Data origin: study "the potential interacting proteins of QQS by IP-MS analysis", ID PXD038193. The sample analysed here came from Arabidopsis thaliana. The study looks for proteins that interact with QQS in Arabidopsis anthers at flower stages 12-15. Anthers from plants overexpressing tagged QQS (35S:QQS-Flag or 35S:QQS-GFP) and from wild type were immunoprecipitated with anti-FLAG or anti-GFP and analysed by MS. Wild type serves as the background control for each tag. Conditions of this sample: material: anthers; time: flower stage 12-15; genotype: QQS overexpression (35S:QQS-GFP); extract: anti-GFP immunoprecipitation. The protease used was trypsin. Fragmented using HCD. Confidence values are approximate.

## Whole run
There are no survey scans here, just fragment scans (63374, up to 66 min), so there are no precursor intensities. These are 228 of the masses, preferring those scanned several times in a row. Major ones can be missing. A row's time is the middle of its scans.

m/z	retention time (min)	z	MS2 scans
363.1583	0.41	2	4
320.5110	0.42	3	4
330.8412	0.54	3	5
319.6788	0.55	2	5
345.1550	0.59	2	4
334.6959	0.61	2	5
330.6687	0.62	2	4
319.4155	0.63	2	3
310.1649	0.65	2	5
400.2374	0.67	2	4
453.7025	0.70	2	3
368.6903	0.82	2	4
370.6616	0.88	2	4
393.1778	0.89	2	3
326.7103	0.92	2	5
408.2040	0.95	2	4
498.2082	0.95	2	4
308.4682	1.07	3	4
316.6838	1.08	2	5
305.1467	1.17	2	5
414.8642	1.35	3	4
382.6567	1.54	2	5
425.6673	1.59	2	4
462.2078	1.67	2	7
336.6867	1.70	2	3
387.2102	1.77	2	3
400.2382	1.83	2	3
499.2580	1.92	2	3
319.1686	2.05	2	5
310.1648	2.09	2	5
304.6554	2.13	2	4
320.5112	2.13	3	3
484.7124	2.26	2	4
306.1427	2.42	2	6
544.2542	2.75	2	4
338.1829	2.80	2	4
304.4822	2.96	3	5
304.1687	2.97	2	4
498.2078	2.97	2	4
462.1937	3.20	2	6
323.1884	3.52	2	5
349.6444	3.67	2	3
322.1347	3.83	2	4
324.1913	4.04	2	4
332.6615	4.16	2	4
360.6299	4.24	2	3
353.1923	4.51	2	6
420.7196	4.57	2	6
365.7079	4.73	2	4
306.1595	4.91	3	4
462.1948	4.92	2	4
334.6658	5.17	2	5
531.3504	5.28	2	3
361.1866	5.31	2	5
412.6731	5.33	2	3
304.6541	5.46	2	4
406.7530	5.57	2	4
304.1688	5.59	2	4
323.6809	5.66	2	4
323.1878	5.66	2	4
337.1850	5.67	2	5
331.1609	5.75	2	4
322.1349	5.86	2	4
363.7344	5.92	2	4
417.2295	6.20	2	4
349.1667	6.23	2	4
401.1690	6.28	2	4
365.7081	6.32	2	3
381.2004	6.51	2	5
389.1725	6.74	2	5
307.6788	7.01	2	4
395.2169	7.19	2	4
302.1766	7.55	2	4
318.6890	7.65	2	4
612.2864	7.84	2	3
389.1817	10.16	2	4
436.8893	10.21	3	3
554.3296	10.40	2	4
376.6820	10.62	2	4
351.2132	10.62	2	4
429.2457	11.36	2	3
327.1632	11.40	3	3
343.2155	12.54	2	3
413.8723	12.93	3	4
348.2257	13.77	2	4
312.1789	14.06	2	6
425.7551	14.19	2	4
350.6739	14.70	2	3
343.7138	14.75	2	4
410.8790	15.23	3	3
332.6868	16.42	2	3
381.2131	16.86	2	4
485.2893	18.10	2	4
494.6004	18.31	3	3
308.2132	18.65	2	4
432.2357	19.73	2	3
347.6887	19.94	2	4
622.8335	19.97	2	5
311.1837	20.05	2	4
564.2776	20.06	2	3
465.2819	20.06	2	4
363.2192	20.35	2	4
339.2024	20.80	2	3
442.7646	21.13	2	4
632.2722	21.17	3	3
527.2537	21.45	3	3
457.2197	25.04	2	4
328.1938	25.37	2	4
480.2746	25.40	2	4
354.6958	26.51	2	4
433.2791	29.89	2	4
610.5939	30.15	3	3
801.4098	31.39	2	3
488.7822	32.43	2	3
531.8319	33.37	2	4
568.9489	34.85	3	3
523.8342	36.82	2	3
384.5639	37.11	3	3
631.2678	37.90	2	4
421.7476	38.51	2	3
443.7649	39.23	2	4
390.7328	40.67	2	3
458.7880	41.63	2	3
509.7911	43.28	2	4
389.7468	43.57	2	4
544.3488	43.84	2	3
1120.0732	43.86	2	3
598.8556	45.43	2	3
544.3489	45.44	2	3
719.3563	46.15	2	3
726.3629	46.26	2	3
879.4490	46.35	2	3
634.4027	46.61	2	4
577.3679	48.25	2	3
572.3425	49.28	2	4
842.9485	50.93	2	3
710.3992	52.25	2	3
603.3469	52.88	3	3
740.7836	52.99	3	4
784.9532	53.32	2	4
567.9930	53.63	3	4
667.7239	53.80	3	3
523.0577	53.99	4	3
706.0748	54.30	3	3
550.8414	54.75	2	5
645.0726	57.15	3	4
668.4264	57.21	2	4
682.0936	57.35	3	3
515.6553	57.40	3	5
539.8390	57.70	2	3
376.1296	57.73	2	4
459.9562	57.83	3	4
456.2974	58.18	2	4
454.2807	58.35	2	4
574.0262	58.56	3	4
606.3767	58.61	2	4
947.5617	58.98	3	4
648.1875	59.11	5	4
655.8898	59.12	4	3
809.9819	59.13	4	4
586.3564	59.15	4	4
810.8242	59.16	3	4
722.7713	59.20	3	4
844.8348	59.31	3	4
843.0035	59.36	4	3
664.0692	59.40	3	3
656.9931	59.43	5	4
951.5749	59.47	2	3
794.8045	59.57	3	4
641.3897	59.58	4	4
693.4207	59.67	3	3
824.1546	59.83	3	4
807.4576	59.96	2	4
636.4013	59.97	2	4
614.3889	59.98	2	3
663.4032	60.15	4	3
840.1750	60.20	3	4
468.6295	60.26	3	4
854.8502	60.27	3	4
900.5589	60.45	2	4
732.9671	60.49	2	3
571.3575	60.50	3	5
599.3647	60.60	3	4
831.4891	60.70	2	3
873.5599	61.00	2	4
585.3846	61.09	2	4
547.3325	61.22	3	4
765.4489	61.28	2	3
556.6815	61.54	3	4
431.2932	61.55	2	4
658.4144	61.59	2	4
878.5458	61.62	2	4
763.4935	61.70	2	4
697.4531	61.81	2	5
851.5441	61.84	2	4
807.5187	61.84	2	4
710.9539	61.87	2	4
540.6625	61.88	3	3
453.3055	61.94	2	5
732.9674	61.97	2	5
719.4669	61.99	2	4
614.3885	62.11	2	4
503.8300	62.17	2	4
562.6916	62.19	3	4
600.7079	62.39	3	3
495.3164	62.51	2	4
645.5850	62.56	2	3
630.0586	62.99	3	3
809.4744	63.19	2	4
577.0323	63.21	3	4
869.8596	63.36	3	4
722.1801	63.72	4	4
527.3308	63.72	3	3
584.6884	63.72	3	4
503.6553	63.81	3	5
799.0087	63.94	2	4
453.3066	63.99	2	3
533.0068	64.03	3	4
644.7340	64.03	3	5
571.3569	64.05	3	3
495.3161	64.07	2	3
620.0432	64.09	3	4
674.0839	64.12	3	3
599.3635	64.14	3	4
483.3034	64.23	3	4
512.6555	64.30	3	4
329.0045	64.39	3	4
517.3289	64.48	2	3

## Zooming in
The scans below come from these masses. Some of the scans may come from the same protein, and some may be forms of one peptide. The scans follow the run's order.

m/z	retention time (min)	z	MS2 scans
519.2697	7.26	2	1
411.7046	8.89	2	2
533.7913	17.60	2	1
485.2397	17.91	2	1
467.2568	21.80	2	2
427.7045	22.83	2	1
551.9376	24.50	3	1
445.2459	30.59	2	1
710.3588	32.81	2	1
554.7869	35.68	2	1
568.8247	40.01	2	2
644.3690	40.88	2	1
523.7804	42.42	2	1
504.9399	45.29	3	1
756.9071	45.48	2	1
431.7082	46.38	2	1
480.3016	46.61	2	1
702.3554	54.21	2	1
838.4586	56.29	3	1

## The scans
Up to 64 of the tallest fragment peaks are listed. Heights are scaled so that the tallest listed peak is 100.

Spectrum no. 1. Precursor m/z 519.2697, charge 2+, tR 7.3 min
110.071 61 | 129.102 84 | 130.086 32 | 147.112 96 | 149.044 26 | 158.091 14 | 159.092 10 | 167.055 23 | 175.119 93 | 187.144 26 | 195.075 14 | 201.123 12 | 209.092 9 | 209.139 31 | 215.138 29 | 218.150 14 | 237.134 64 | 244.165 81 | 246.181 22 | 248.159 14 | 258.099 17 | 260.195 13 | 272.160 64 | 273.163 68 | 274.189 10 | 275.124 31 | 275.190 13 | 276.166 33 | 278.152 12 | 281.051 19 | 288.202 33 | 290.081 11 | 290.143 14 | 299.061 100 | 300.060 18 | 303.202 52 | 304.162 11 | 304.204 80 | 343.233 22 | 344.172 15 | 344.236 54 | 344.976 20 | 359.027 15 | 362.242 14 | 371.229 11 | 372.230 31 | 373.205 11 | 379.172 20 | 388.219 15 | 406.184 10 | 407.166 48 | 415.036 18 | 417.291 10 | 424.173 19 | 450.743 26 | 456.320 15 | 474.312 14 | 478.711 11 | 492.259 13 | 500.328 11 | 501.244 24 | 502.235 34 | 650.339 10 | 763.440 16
Peak labels: [(147.11, "y1 +K"), (248.16, "y2 +T"), (650.34, "y6"), (450.74, "y8++ +HL"), (275.12, "b2 +HH"), (129.10, "y1-H2O"), (130.09, "y1-NH3"), (373.21, "y7-H2O++"), (110.07, "immonium H")]
Sequences that fit:
1. HHLSDVTTK: 90%
Source protein: AP-1 complex subunit gamma-2 (At1g60070, Q9ZUI6)

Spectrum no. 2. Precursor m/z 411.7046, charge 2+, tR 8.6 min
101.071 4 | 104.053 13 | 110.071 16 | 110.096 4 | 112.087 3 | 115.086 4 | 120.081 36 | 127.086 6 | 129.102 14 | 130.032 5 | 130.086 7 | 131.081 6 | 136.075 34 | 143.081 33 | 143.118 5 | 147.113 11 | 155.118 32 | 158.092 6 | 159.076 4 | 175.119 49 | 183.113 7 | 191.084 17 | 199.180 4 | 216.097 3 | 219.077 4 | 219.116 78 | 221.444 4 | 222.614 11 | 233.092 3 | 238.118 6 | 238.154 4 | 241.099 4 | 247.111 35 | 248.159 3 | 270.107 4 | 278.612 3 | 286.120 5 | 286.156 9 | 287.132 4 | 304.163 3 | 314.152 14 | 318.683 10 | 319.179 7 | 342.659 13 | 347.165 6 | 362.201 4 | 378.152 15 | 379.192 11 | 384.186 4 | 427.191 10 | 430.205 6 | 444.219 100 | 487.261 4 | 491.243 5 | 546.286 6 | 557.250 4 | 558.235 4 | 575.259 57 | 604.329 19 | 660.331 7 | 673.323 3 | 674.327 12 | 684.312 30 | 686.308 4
Peak labels: [(147.11, "y1 +K"), (248.16, "y2 +T"), (362.20, "y3 +N"), (491.24, "y4 +E"), (604.33, "y5 +L"), (219.08, "b2 +SM"), (575.26, "b5 +LEN"), (129.10, "y1-H2O"), (130.09, "y1-NH3"), (314.15, "b3-H2O"), (557.25, "b5-H2O"), (191.08, "a2"), (304.16, "a3"), (104.05, "immonium M")]
Sequences that fit:
1. SMLENTK: 95%
Source protein: Villin-2 (VLN2, O81644)

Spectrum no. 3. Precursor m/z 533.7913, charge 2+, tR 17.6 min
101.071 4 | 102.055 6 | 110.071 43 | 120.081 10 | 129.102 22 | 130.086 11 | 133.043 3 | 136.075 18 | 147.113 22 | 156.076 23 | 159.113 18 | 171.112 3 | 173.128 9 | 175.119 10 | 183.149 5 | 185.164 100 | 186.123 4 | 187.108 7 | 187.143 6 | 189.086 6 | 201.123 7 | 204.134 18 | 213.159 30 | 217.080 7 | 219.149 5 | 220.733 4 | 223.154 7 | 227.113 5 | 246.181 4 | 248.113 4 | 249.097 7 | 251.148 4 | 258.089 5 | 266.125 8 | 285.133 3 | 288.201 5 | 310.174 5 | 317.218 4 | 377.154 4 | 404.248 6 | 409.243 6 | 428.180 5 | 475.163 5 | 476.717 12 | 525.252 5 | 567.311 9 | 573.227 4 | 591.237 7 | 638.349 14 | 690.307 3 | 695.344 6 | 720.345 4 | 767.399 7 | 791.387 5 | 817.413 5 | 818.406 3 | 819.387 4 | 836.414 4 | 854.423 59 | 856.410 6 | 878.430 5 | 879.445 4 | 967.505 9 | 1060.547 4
Peak labels: [(147.11, "y1 +K"), (246.18, "y2 +V"), (409.24, "y3 +Y"), (567.31, "y5 +GT"), (638.35, "y6 +A"), (854.42, "y8 +SE"), (967.51, "y9 +L"), (213.16, "b2 +VL"), (129.10, "y1-H2O"), (130.09, "y1-NH3"), (836.41, "y8-H2O"), (185.16, "a2"), (173.13, "LS-CO internal"), (189.09, "SE-CO internal"), (201.12, "LS internal"), (217.08, "SE internal"), (102.06, "immonium E"), (136.08, "immonium Y")]
Sequences that fit:
1. VLSEAGTYVK: 99%
Source protein: AP-1 complex subunit gamma-2 (At1g60070, Q9ZUI6)

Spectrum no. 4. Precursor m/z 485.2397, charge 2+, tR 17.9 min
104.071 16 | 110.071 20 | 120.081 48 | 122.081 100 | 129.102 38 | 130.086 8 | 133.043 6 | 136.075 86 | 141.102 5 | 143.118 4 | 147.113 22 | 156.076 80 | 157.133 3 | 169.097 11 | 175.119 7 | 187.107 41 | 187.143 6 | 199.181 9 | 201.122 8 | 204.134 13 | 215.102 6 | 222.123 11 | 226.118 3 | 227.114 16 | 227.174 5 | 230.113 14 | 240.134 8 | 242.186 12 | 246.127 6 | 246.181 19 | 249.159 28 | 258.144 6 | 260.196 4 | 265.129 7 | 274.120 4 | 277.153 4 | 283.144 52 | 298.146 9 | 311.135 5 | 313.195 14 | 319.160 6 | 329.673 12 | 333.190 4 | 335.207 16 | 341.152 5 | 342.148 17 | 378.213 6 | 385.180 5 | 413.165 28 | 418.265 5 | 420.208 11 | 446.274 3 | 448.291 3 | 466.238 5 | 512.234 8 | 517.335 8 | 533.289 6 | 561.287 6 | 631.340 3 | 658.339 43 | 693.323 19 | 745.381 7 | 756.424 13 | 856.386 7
Peak labels: [(147.11, "y1 +K"), (204.13, "y2 +G"), (319.16, "y3 +D"), (420.21, "y4 +T"), (533.29, "y5 +I"), (693.32, "y6 +C[Carbamidomethyl]"), (856.39, "y7 +Y"), (277.15, "b2 +LY"), (129.10, "y1-H2O"), (130.09, "y1-NH3"), (187.11, "y2-NH3"), (258.14, "y5-H2O++"), (249.16, "a2"), (133.04, "immonium C(cam)"), (136.08, "immonium Y")]
Sequences that fit:
1. LYC[Carbamidomethyl]ITDGK: 99%
Source protein: Villin-2 (VLN2, O81644)

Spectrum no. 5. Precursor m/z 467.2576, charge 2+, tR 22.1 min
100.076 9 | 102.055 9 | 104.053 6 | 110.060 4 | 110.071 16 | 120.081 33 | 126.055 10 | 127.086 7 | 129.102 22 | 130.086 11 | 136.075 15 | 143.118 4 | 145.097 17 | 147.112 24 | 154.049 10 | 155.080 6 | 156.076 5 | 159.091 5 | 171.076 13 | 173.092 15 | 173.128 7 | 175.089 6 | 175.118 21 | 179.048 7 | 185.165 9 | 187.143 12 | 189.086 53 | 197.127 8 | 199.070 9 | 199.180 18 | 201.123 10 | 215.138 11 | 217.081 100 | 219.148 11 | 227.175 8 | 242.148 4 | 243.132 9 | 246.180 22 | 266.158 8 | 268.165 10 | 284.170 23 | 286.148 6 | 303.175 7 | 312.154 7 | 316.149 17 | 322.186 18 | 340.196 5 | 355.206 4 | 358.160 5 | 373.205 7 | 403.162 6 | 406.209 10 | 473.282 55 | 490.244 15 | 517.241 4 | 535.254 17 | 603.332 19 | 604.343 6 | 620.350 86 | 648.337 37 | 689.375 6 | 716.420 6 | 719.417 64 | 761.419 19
Peak labels: [(147.11, "y1 +K"), (246.18, "y2 +V"), (406.21, "y3 +C[Carbamidomethyl]"), (535.25, "y4 +E"), (648.34, "y5 +L"), (761.42, "y6 +I"), (173.09, "b2 +AT"), (129.10, "y1-H2O"), (130.09, "y1-NH3"), (517.24, "y4-H2O"), (155.08, "b2-H2O"), (268.17, "b3-H2O"), (145.10, "a2"), (102.06, "immonium E")]
Sequences that fit:
1. ATILEC[Carbamidomethyl]VK: 99%
Source protein: AP-1 complex subunit gamma-2 (At1g60070, Q9ZUI6)

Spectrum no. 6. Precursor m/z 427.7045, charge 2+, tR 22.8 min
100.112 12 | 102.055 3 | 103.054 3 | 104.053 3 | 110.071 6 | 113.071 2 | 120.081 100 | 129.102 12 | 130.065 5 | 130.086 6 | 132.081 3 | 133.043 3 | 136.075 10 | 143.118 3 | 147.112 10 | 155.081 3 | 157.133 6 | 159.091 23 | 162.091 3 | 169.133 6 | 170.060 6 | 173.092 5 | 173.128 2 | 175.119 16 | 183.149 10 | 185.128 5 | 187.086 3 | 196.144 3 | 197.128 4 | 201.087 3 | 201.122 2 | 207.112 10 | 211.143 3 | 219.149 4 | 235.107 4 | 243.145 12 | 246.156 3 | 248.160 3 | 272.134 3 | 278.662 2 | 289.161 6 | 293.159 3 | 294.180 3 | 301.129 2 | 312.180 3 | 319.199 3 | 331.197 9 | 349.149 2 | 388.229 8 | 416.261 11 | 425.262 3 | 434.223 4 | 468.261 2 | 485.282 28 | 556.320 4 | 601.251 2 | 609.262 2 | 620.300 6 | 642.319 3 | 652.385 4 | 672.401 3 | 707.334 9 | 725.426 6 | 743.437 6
Peak labels: [(147.11, "y1 +K"), (248.16, "y2 +T"), (319.20, "y3 +A"), (434.22, "y4 +D"), (620.30, "y5 +W"), (707.33, "y6 +S"), (235.11, "b2 +FS"), (129.10, "y1-H2O"), (130.09, "y1-NH3"), (207.11, "a2"), (120.08, "immonium F"), (159.09, "immonium W")]
Sequences that fit:
1. FSWDATK: 95%
Source protein: Villin-2 (VLN2, O81644)

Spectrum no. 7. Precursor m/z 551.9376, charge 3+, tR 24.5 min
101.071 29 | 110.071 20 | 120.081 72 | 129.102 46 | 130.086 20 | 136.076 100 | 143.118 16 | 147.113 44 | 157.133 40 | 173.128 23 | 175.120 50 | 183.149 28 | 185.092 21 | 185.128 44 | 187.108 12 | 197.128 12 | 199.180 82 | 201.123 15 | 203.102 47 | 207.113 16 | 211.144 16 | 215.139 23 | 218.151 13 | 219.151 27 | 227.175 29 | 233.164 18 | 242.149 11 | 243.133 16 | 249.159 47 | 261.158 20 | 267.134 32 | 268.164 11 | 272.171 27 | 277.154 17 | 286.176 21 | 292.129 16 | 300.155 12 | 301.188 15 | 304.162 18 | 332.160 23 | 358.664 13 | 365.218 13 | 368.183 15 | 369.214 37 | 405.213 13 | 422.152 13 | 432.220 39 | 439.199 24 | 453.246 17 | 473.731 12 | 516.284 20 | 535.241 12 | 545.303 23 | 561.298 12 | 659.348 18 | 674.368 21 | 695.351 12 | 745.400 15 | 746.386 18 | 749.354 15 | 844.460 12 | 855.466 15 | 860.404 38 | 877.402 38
Peak labels: [(175.12, "y1 +R"), (304.16, "y2 +E"), (432.22, "y3 +Q"), (545.30, "y4 +I"), (659.35, "y5 +N"), (746.39, "y6 +S"), (277.15, "b2 +IY"), (405.21, "b3 +Q"), (249.16, "a2"), (439.20, "YQF internal"), (101.07, "immonium Q"), (120.08, "immonium F"), (136.08, "immonium Y")]
Sequences that fit:
1. IYQFNGANSNIQER: 99%
Source protein: Villin-2 (VLN2, O81644) (or a close relative)

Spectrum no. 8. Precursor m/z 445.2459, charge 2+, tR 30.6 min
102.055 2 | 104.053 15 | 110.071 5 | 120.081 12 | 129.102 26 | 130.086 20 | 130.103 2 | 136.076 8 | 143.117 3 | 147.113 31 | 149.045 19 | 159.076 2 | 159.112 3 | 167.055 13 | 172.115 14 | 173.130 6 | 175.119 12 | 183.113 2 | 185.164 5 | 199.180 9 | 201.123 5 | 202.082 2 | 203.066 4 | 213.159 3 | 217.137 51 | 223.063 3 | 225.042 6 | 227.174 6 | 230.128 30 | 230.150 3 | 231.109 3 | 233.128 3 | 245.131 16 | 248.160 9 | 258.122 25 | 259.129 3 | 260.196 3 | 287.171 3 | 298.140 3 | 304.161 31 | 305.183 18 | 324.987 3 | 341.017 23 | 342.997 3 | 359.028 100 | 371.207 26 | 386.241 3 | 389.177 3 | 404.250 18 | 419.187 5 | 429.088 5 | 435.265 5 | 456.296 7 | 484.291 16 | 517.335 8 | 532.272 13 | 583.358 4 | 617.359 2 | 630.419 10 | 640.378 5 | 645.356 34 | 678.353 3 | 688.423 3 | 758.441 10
Peak labels: [(175.12, "y1 +R"), (304.16, "y2 +E"), (419.19, "y3 +D"), (532.27, "y4 +L"), (645.36, "y5 +L"), (758.44, "y6 +L"), (245.13, "b2 +ML"), (371.21, "y6-NH3++"), (217.14, "a2"), (102.06, "immonium E"), (104.05, "immonium M")]
Sequences that fit:
1. MLLLDER: 99%
Source protein: AP-1 complex subunit gamma-2 (At1g60070, Q9ZUI6) (or a close relative)

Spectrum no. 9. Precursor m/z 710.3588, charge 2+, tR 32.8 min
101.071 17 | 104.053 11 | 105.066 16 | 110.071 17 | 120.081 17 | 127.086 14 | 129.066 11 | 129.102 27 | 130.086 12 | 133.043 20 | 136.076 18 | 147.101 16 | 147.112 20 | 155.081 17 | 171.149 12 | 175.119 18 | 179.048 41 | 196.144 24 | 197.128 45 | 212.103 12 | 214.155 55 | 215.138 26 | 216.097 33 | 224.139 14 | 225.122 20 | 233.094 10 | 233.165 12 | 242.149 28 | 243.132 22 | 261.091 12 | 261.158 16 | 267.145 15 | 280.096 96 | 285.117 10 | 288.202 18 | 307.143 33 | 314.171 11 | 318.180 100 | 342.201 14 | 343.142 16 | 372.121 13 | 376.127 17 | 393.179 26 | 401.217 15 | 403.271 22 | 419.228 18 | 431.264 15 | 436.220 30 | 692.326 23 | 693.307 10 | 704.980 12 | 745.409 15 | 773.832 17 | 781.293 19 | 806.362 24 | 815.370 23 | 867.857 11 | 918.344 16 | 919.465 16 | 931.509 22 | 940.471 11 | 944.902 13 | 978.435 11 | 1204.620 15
Peak labels: [(147.11, "y1 +K"), (745.41, "y6"), (931.51, "y8 +SV"), (1204.62, "y10 +C[Carbamidomethyl]L"), (216.10, "b2 +SQ"), (376.13, "b3 +C[Carbamidomethyl]"), (129.10, "y1-H2O"), (130.09, "y1-NH3"), (101.07, "immonium Q"), (133.04, "immonium C(cam)")]
Sequences that fit:
1. SQC[Carbamidomethyl]LSVVEEQLK: 90%
Source protein: MAG2-interacting protein 2 (MIP2, Q9FIN7)

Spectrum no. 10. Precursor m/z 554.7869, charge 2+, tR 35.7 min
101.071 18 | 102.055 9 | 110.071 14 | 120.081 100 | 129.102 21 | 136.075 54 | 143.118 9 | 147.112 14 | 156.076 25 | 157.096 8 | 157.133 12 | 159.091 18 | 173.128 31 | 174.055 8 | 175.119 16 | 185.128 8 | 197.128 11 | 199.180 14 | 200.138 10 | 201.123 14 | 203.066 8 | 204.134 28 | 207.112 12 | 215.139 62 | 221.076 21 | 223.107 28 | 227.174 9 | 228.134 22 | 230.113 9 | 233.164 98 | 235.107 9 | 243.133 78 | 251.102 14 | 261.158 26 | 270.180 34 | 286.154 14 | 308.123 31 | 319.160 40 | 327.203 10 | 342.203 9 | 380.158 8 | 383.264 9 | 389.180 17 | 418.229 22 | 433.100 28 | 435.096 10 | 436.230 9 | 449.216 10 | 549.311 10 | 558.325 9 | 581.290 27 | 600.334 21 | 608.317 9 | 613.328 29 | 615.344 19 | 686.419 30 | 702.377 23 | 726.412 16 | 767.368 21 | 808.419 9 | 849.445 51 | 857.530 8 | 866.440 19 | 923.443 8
Peak labels: [(147.11, "y1 +K"), (204.13, "y2 +G"), (319.16, "y3 +N[Deamidated]"), (418.23, "y4 +V"), (581.29, "y5 +Y"), (767.37, "y6 +W"), (866.44, "y7 +V"), (243.13, "b2 +LE"), (342.20, "b3 +V"), (129.10, "y1-H2O"), (215.14, "a2"), (449.22, "VWY internal"), (102.06, "immonium E"), (136.08, "immonium Y"), (159.09, "immonium W")]
Sequences that fit:
1. LEVWYVN[Deamidated]GK: 99%
Source protein: Villin-2 (VLN2, O81644)

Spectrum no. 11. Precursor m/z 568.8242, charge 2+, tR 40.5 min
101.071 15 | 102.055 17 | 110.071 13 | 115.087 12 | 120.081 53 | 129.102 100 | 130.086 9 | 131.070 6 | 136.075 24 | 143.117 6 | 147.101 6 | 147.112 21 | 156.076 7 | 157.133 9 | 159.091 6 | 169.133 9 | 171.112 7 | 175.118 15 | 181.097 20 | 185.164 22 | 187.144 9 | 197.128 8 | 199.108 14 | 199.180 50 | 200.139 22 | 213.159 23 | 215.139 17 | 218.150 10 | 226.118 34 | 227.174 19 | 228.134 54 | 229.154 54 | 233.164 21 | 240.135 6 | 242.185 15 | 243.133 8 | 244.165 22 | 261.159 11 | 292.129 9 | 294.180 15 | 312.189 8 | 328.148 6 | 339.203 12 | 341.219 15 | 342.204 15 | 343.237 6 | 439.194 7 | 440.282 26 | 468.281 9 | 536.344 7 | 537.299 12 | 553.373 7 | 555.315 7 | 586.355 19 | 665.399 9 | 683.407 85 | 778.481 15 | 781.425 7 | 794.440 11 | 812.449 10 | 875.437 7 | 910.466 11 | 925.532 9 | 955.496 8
Peak labels: [(147.11, "y1 +K"), (244.17, "y2 +P"), (343.24, "y3 +V"), (781.43, "y6 +FYQ"), (910.47, "y7 +E"), (227.17, "b2 +LL"), (129.10, "y1-H2O"), (130.09, "y1-NH3"), (199.18, "a2"), (101.07, "immonium Q"), (102.06, "immonium E"), (120.08, "immonium F"), (136.08, "immonium Y")]
Sequences that fit:
1. LLEFYQVPK: 70%
Source protein: MAG2-interacting protein 2 (MIP2, Q9FIN7), if the peptide is right

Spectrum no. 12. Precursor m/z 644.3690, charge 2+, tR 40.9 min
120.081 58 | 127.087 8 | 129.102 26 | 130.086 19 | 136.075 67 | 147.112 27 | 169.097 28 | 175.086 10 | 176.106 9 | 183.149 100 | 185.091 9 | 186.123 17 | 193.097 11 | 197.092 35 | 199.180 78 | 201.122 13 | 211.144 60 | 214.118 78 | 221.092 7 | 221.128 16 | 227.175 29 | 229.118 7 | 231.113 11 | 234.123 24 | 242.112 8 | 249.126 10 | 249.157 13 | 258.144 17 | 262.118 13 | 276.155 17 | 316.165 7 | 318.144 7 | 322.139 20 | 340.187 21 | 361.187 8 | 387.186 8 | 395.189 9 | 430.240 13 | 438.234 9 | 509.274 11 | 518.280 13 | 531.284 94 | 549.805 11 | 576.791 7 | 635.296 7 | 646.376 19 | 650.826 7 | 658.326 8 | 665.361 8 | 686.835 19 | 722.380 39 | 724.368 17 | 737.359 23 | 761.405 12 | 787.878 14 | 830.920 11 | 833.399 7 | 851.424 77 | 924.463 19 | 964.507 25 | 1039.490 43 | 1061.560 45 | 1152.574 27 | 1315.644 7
Peak labels: [(147.11, "y1 +K"), (438.23, "y4 +SGF"), (509.27, "y5 +A"), (665.36, "y7 +GV"), (722.38, "y8 +G"), (851.42, "y9 +E"), (964.51, "y10 +L"), (1061.56, "y11 +P"), (531.28, "y11++"), (227.18, "b2 +II"), (129.10, "y1-H2O"), (130.09, "y1-NH3"), (199.18, "a2"), (214.12, "GGV internal"), (258.14, "VAS internal"), (340.19, "PLE internal"), (120.08, "immonium F")]
Sequences that fit:
1. IIPLEGGVASGFK: 99%
Source protein: Villin-2 (VLN2, O81644) (or a close relative)

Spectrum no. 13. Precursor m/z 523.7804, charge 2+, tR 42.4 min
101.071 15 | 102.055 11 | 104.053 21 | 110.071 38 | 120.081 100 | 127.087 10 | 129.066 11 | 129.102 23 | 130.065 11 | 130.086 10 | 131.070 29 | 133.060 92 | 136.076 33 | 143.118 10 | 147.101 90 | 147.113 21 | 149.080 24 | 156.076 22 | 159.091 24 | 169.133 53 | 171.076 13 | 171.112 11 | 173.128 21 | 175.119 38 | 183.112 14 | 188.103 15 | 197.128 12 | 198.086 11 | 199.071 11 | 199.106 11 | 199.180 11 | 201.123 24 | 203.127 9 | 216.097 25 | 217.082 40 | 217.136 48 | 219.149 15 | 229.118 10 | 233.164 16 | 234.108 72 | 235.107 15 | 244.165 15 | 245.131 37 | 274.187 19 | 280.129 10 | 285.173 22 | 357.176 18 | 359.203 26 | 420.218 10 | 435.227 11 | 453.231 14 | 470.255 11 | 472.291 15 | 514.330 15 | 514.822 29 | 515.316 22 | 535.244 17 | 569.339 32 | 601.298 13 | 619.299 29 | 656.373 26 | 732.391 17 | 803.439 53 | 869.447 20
Peak labels: [(133.06, "y1 +N"), (234.11, "y2 +T"), (357.18, "b3 +QEV"), (470.26, "b4 +L"), (601.30, "b5 +M"), (216.10, "y2-H2O"), (217.08, "y2-NH3"), (453.23, "b4-NH3"), (101.07, "a1"), (102.06, "immonium E"), (104.05, "immonium M")]
Sequences that fit:
1. QEVLMLVTN: 99%
Source protein: AP-1 complex subunit gamma-2 (At1g60070, Q9ZUI6) (or a close relative)

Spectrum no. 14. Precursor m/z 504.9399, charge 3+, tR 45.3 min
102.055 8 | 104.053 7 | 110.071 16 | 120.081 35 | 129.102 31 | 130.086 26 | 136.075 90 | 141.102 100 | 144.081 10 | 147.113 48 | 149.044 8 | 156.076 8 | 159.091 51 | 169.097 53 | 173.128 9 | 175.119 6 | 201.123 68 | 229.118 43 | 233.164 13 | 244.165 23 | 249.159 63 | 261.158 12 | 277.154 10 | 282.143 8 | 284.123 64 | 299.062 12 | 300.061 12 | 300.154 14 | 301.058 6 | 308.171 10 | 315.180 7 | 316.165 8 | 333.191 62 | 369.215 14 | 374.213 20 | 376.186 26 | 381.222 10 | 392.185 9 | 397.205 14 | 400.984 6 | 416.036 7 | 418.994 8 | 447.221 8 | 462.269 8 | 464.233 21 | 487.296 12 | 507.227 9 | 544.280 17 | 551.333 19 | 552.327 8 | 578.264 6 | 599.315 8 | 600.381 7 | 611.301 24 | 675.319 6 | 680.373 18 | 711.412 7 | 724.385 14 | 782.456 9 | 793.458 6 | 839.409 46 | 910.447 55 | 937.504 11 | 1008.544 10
Peak labels: [(147.11, "y1 +K"), (244.17, "y2 +P"), (381.22, "y3 +H"), (551.33, "y5 +GL"), (680.37, "y6 +E"), (793.46, "y7 +L"), (937.50, "y9 +GS"), (1008.54, "y10 +A"), (277.15, "b2 +YI"), (392.19, "b3 +D"), (129.10, "y1-H2O"), (130.09, "y1-NH3"), (249.16, "a2"), (300.15, "DLA internal"), (308.17, "GLH internal"), (102.06, "immonium E"), (110.07, "immonium H"), (136.08, "immonium Y")]
Sequences that fit:
1. YIDLAGSLEGLHPK: 99%
Source protein: Villin-2 (VLN2, O81644)

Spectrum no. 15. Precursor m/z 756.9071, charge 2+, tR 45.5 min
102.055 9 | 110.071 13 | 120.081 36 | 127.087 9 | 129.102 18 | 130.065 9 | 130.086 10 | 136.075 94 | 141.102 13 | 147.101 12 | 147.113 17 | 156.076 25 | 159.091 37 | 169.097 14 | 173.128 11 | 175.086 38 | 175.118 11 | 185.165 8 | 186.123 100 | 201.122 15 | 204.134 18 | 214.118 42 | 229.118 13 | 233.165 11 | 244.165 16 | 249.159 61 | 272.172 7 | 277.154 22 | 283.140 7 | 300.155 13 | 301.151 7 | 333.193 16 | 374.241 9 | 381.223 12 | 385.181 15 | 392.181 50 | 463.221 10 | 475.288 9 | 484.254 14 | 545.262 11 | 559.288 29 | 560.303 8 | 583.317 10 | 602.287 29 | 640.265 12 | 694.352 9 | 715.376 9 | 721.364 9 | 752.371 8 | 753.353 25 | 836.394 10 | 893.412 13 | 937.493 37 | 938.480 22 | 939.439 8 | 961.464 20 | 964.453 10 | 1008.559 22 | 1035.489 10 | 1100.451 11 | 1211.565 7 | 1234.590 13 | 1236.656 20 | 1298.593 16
Same neutral mass as scan 14, at another charge and at about the same time. Shared peaks include scan 14's b2, b3, y1, y2 and y3.
Peak labels: [(147.11, "y1 +K"), (244.17, "y2 +P"), (381.22, "y3 +H"), (1236.66, "y12"), (277.15, "b2 +YI"), (392.18, "b3 +D"), (129.10, "y1-H2O"), (130.09, "y1-NH3"), (249.16, "a2"), (300.16, "DLA internal"), (102.06, "immonium E"), (110.07, "immonium H"), (136.08, "immonium Y")]
Sequences that fit:
1. YIDLAGSLEGLHPK: 99%
Source protein: Villin-2 (VLN2, O81644)

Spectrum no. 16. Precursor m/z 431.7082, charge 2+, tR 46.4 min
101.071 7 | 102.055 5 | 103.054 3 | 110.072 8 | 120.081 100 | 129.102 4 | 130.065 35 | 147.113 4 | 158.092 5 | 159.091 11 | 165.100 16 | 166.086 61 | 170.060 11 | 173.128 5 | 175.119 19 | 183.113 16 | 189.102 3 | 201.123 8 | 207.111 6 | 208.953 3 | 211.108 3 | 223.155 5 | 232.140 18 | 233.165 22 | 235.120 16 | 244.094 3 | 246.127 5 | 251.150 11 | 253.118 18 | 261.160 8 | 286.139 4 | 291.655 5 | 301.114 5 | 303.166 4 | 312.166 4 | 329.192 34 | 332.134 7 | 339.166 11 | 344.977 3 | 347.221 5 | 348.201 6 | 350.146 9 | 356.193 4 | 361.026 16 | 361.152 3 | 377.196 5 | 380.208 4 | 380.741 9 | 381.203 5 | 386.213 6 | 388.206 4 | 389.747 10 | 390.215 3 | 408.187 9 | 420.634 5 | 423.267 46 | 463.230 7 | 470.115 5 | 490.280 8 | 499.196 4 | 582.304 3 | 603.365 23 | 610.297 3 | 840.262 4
Peak labels: [(166.09, "y1 +F"), (253.12, "y2 +S"), (350.15, "b3 +DPH"), (463.23, "b4 +L"), (610.30, "b5 +F"), (332.13, "b3-H2O"), (582.30, "a5"), (348.20, "PHL internal"), (110.07, "immonium H"), (120.08, "immonium F")]
Sequences that fit:
1. DPHLFSF: 90%
Source protein: Villin-2 (VLN2, O81644) (or a close relative)

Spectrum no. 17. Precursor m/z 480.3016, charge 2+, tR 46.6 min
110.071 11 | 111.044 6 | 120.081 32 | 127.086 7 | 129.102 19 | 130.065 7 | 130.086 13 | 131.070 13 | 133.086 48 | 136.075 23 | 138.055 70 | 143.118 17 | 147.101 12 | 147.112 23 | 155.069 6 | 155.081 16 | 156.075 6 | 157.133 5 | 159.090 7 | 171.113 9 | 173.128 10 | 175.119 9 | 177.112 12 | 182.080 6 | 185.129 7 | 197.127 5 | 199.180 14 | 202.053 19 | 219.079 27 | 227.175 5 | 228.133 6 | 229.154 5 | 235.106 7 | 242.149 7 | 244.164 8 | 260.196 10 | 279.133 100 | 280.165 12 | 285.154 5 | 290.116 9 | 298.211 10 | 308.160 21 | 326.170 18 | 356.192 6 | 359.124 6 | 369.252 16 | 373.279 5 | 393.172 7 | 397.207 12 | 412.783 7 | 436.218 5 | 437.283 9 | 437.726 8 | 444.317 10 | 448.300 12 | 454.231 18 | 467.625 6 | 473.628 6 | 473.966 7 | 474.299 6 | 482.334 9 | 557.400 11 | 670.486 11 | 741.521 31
Peak labels: [(147.11, "y1 +K"), (260.20, "y2 +L"), (373.28, "y3 +L"), (444.32, "y4 +A"), (557.40, "y5 +I"), (670.49, "y6 +L"), (741.52, "y7 +A"), (219.08, "b2 +AM[Oxidation]"), (290.12, "b3 +A"), (129.10, "y1-H2O"), (130.09, "y1-NH3"), (155.08, "b2-CH4SO"), (448.30, "precursor-CH4SO++")]
Sequences that fit:
1. AM[Oxidation]ALIALLK: 99%
Source protein: AP-1 complex subunit gamma-2 (At1g60070, Q9ZUI6)

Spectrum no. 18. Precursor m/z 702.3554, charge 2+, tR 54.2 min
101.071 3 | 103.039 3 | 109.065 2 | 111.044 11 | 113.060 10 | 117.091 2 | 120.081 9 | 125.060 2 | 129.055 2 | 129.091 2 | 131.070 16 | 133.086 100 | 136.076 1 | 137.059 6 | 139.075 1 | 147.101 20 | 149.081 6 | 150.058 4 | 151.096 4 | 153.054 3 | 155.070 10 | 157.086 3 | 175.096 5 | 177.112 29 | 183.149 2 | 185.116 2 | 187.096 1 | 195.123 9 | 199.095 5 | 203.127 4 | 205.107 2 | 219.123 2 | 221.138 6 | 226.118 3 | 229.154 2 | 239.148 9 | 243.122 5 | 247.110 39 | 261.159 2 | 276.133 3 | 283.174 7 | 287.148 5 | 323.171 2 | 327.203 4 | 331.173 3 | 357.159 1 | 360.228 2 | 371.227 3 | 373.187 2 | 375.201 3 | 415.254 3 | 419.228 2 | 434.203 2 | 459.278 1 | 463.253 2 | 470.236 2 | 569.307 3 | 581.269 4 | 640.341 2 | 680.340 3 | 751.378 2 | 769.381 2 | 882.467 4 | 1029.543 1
Peak labels: [(150.06, "y1 +M"), (247.11, "y2 +P"), (769.38, "b7"), (882.47, "b8 +L"), (1029.54, "b9 +F"), (357.16, "y3-H2O"), (434.20, "b4-H2O"), (581.27, "b5-H2O"), (680.34, "b6-H2O"), (751.38, "b7-H2O"), (101.07, "immonium Q"), (120.08, "immonium F")]
Sequences that fit:
1. EPPQFVALFQPM: 90%
Source protein: Villin-2 (VLN2, O81644)

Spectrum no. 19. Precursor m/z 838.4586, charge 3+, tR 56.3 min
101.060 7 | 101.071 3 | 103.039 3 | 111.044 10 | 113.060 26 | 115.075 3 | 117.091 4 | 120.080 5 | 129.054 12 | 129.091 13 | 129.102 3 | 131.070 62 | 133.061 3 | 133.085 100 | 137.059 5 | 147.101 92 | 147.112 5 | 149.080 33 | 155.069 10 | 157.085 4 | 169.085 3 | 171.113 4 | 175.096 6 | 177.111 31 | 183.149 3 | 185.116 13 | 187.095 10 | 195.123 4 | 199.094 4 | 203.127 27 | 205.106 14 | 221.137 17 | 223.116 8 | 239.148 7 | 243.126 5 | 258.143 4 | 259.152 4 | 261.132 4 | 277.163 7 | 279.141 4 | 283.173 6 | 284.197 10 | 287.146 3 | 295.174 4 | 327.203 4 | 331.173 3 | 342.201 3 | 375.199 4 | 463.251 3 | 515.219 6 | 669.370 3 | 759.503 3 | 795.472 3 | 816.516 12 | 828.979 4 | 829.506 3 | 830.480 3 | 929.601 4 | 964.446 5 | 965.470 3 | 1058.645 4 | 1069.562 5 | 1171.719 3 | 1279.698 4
Peak labels: [(147.11, "y1 +K"), (759.50, "y7"), (816.52, "y8 +G"), (929.60, "y9 +L"), (1058.65, "y10 +E"), (1171.72, "y11 +L"), (515.22, "b5"), (129.10, "y1-H2O"), (101.07, "immonium Q"), (120.08, "immonium F")]
Sequences that fit:
1. ASQNNPFVQEQVLELGALTTLIK: 90%
Source protein: Nucleotide exchange factor Fes1 domain-containing protein (AN1_LOCUS15560, A0A654FF51)

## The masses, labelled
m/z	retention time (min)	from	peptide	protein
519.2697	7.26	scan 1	HHLSDVTTK	At1g60070
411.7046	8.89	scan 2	SMLENTK	VLN2
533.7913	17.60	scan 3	VLSEAGTYVK	At1g60070
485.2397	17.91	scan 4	LYC[Carbamidomethyl]ITDGK	VLN2
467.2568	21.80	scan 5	ATILEC[Carbamidomethyl]VK	At1g60070
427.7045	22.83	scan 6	FSWDATK	VLN2
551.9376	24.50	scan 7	IYQFNGANSNIQER	VLN2 (or a close relative)
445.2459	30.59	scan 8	MLLLDER	At1g60070 (or a close relative)
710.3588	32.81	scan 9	SQC[Carbamidomethyl]LSVVEEQLK	MIP2
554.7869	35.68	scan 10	LEVWYVN[Deamidated]GK	VLN2
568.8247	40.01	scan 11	LLEFYQVPK (uncertain)	MIP2, if the peptide is right
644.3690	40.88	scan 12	IIPLEGGVASGFK	VLN2 (or a close relative)
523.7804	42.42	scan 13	QEVLMLVTN	At1g60070 (or a close relative)
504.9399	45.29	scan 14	YIDLAGSLEGLHPK	VLN2
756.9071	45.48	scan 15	YIDLAGSLEGLHPK	VLN2
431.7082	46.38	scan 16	DPHLFSF	VLN2 (or a close relative)
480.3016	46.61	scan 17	AM[Oxidation]ALIALLK	At1g60070
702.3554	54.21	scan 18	EPPQFVALFQPM	VLN2
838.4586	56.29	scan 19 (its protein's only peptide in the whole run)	ASQNNPFVQEQVLELGALTTLIK	Nucleotide exchange factor Fes1 domain-containing protein (A0A654FF51) (rests on one peptide)

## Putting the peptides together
- Scans 1, 3, 5, 8, 13 and 17: 6 peptides of AP-1 complex subunit gamma-2 (At1g60070, Q9ZUI6). These scans cover residues 93-108, 352-359, 429-438 and 521-538 of its 862 residues. 2 of the peptides could also come from a close relative.
- Scans 2, 4, 6, 7, 10, 12, 14, 15, 16 and 18: 9 peptides of Villin-2 (VLN2, O81644). These scans cover residues 116-128, 174-187, 254-261, 272-278, 392-400, 477-488, 620-626, 683-696 and 715-721 of its 976 residues. 3 of the peptides could also come from a close relative.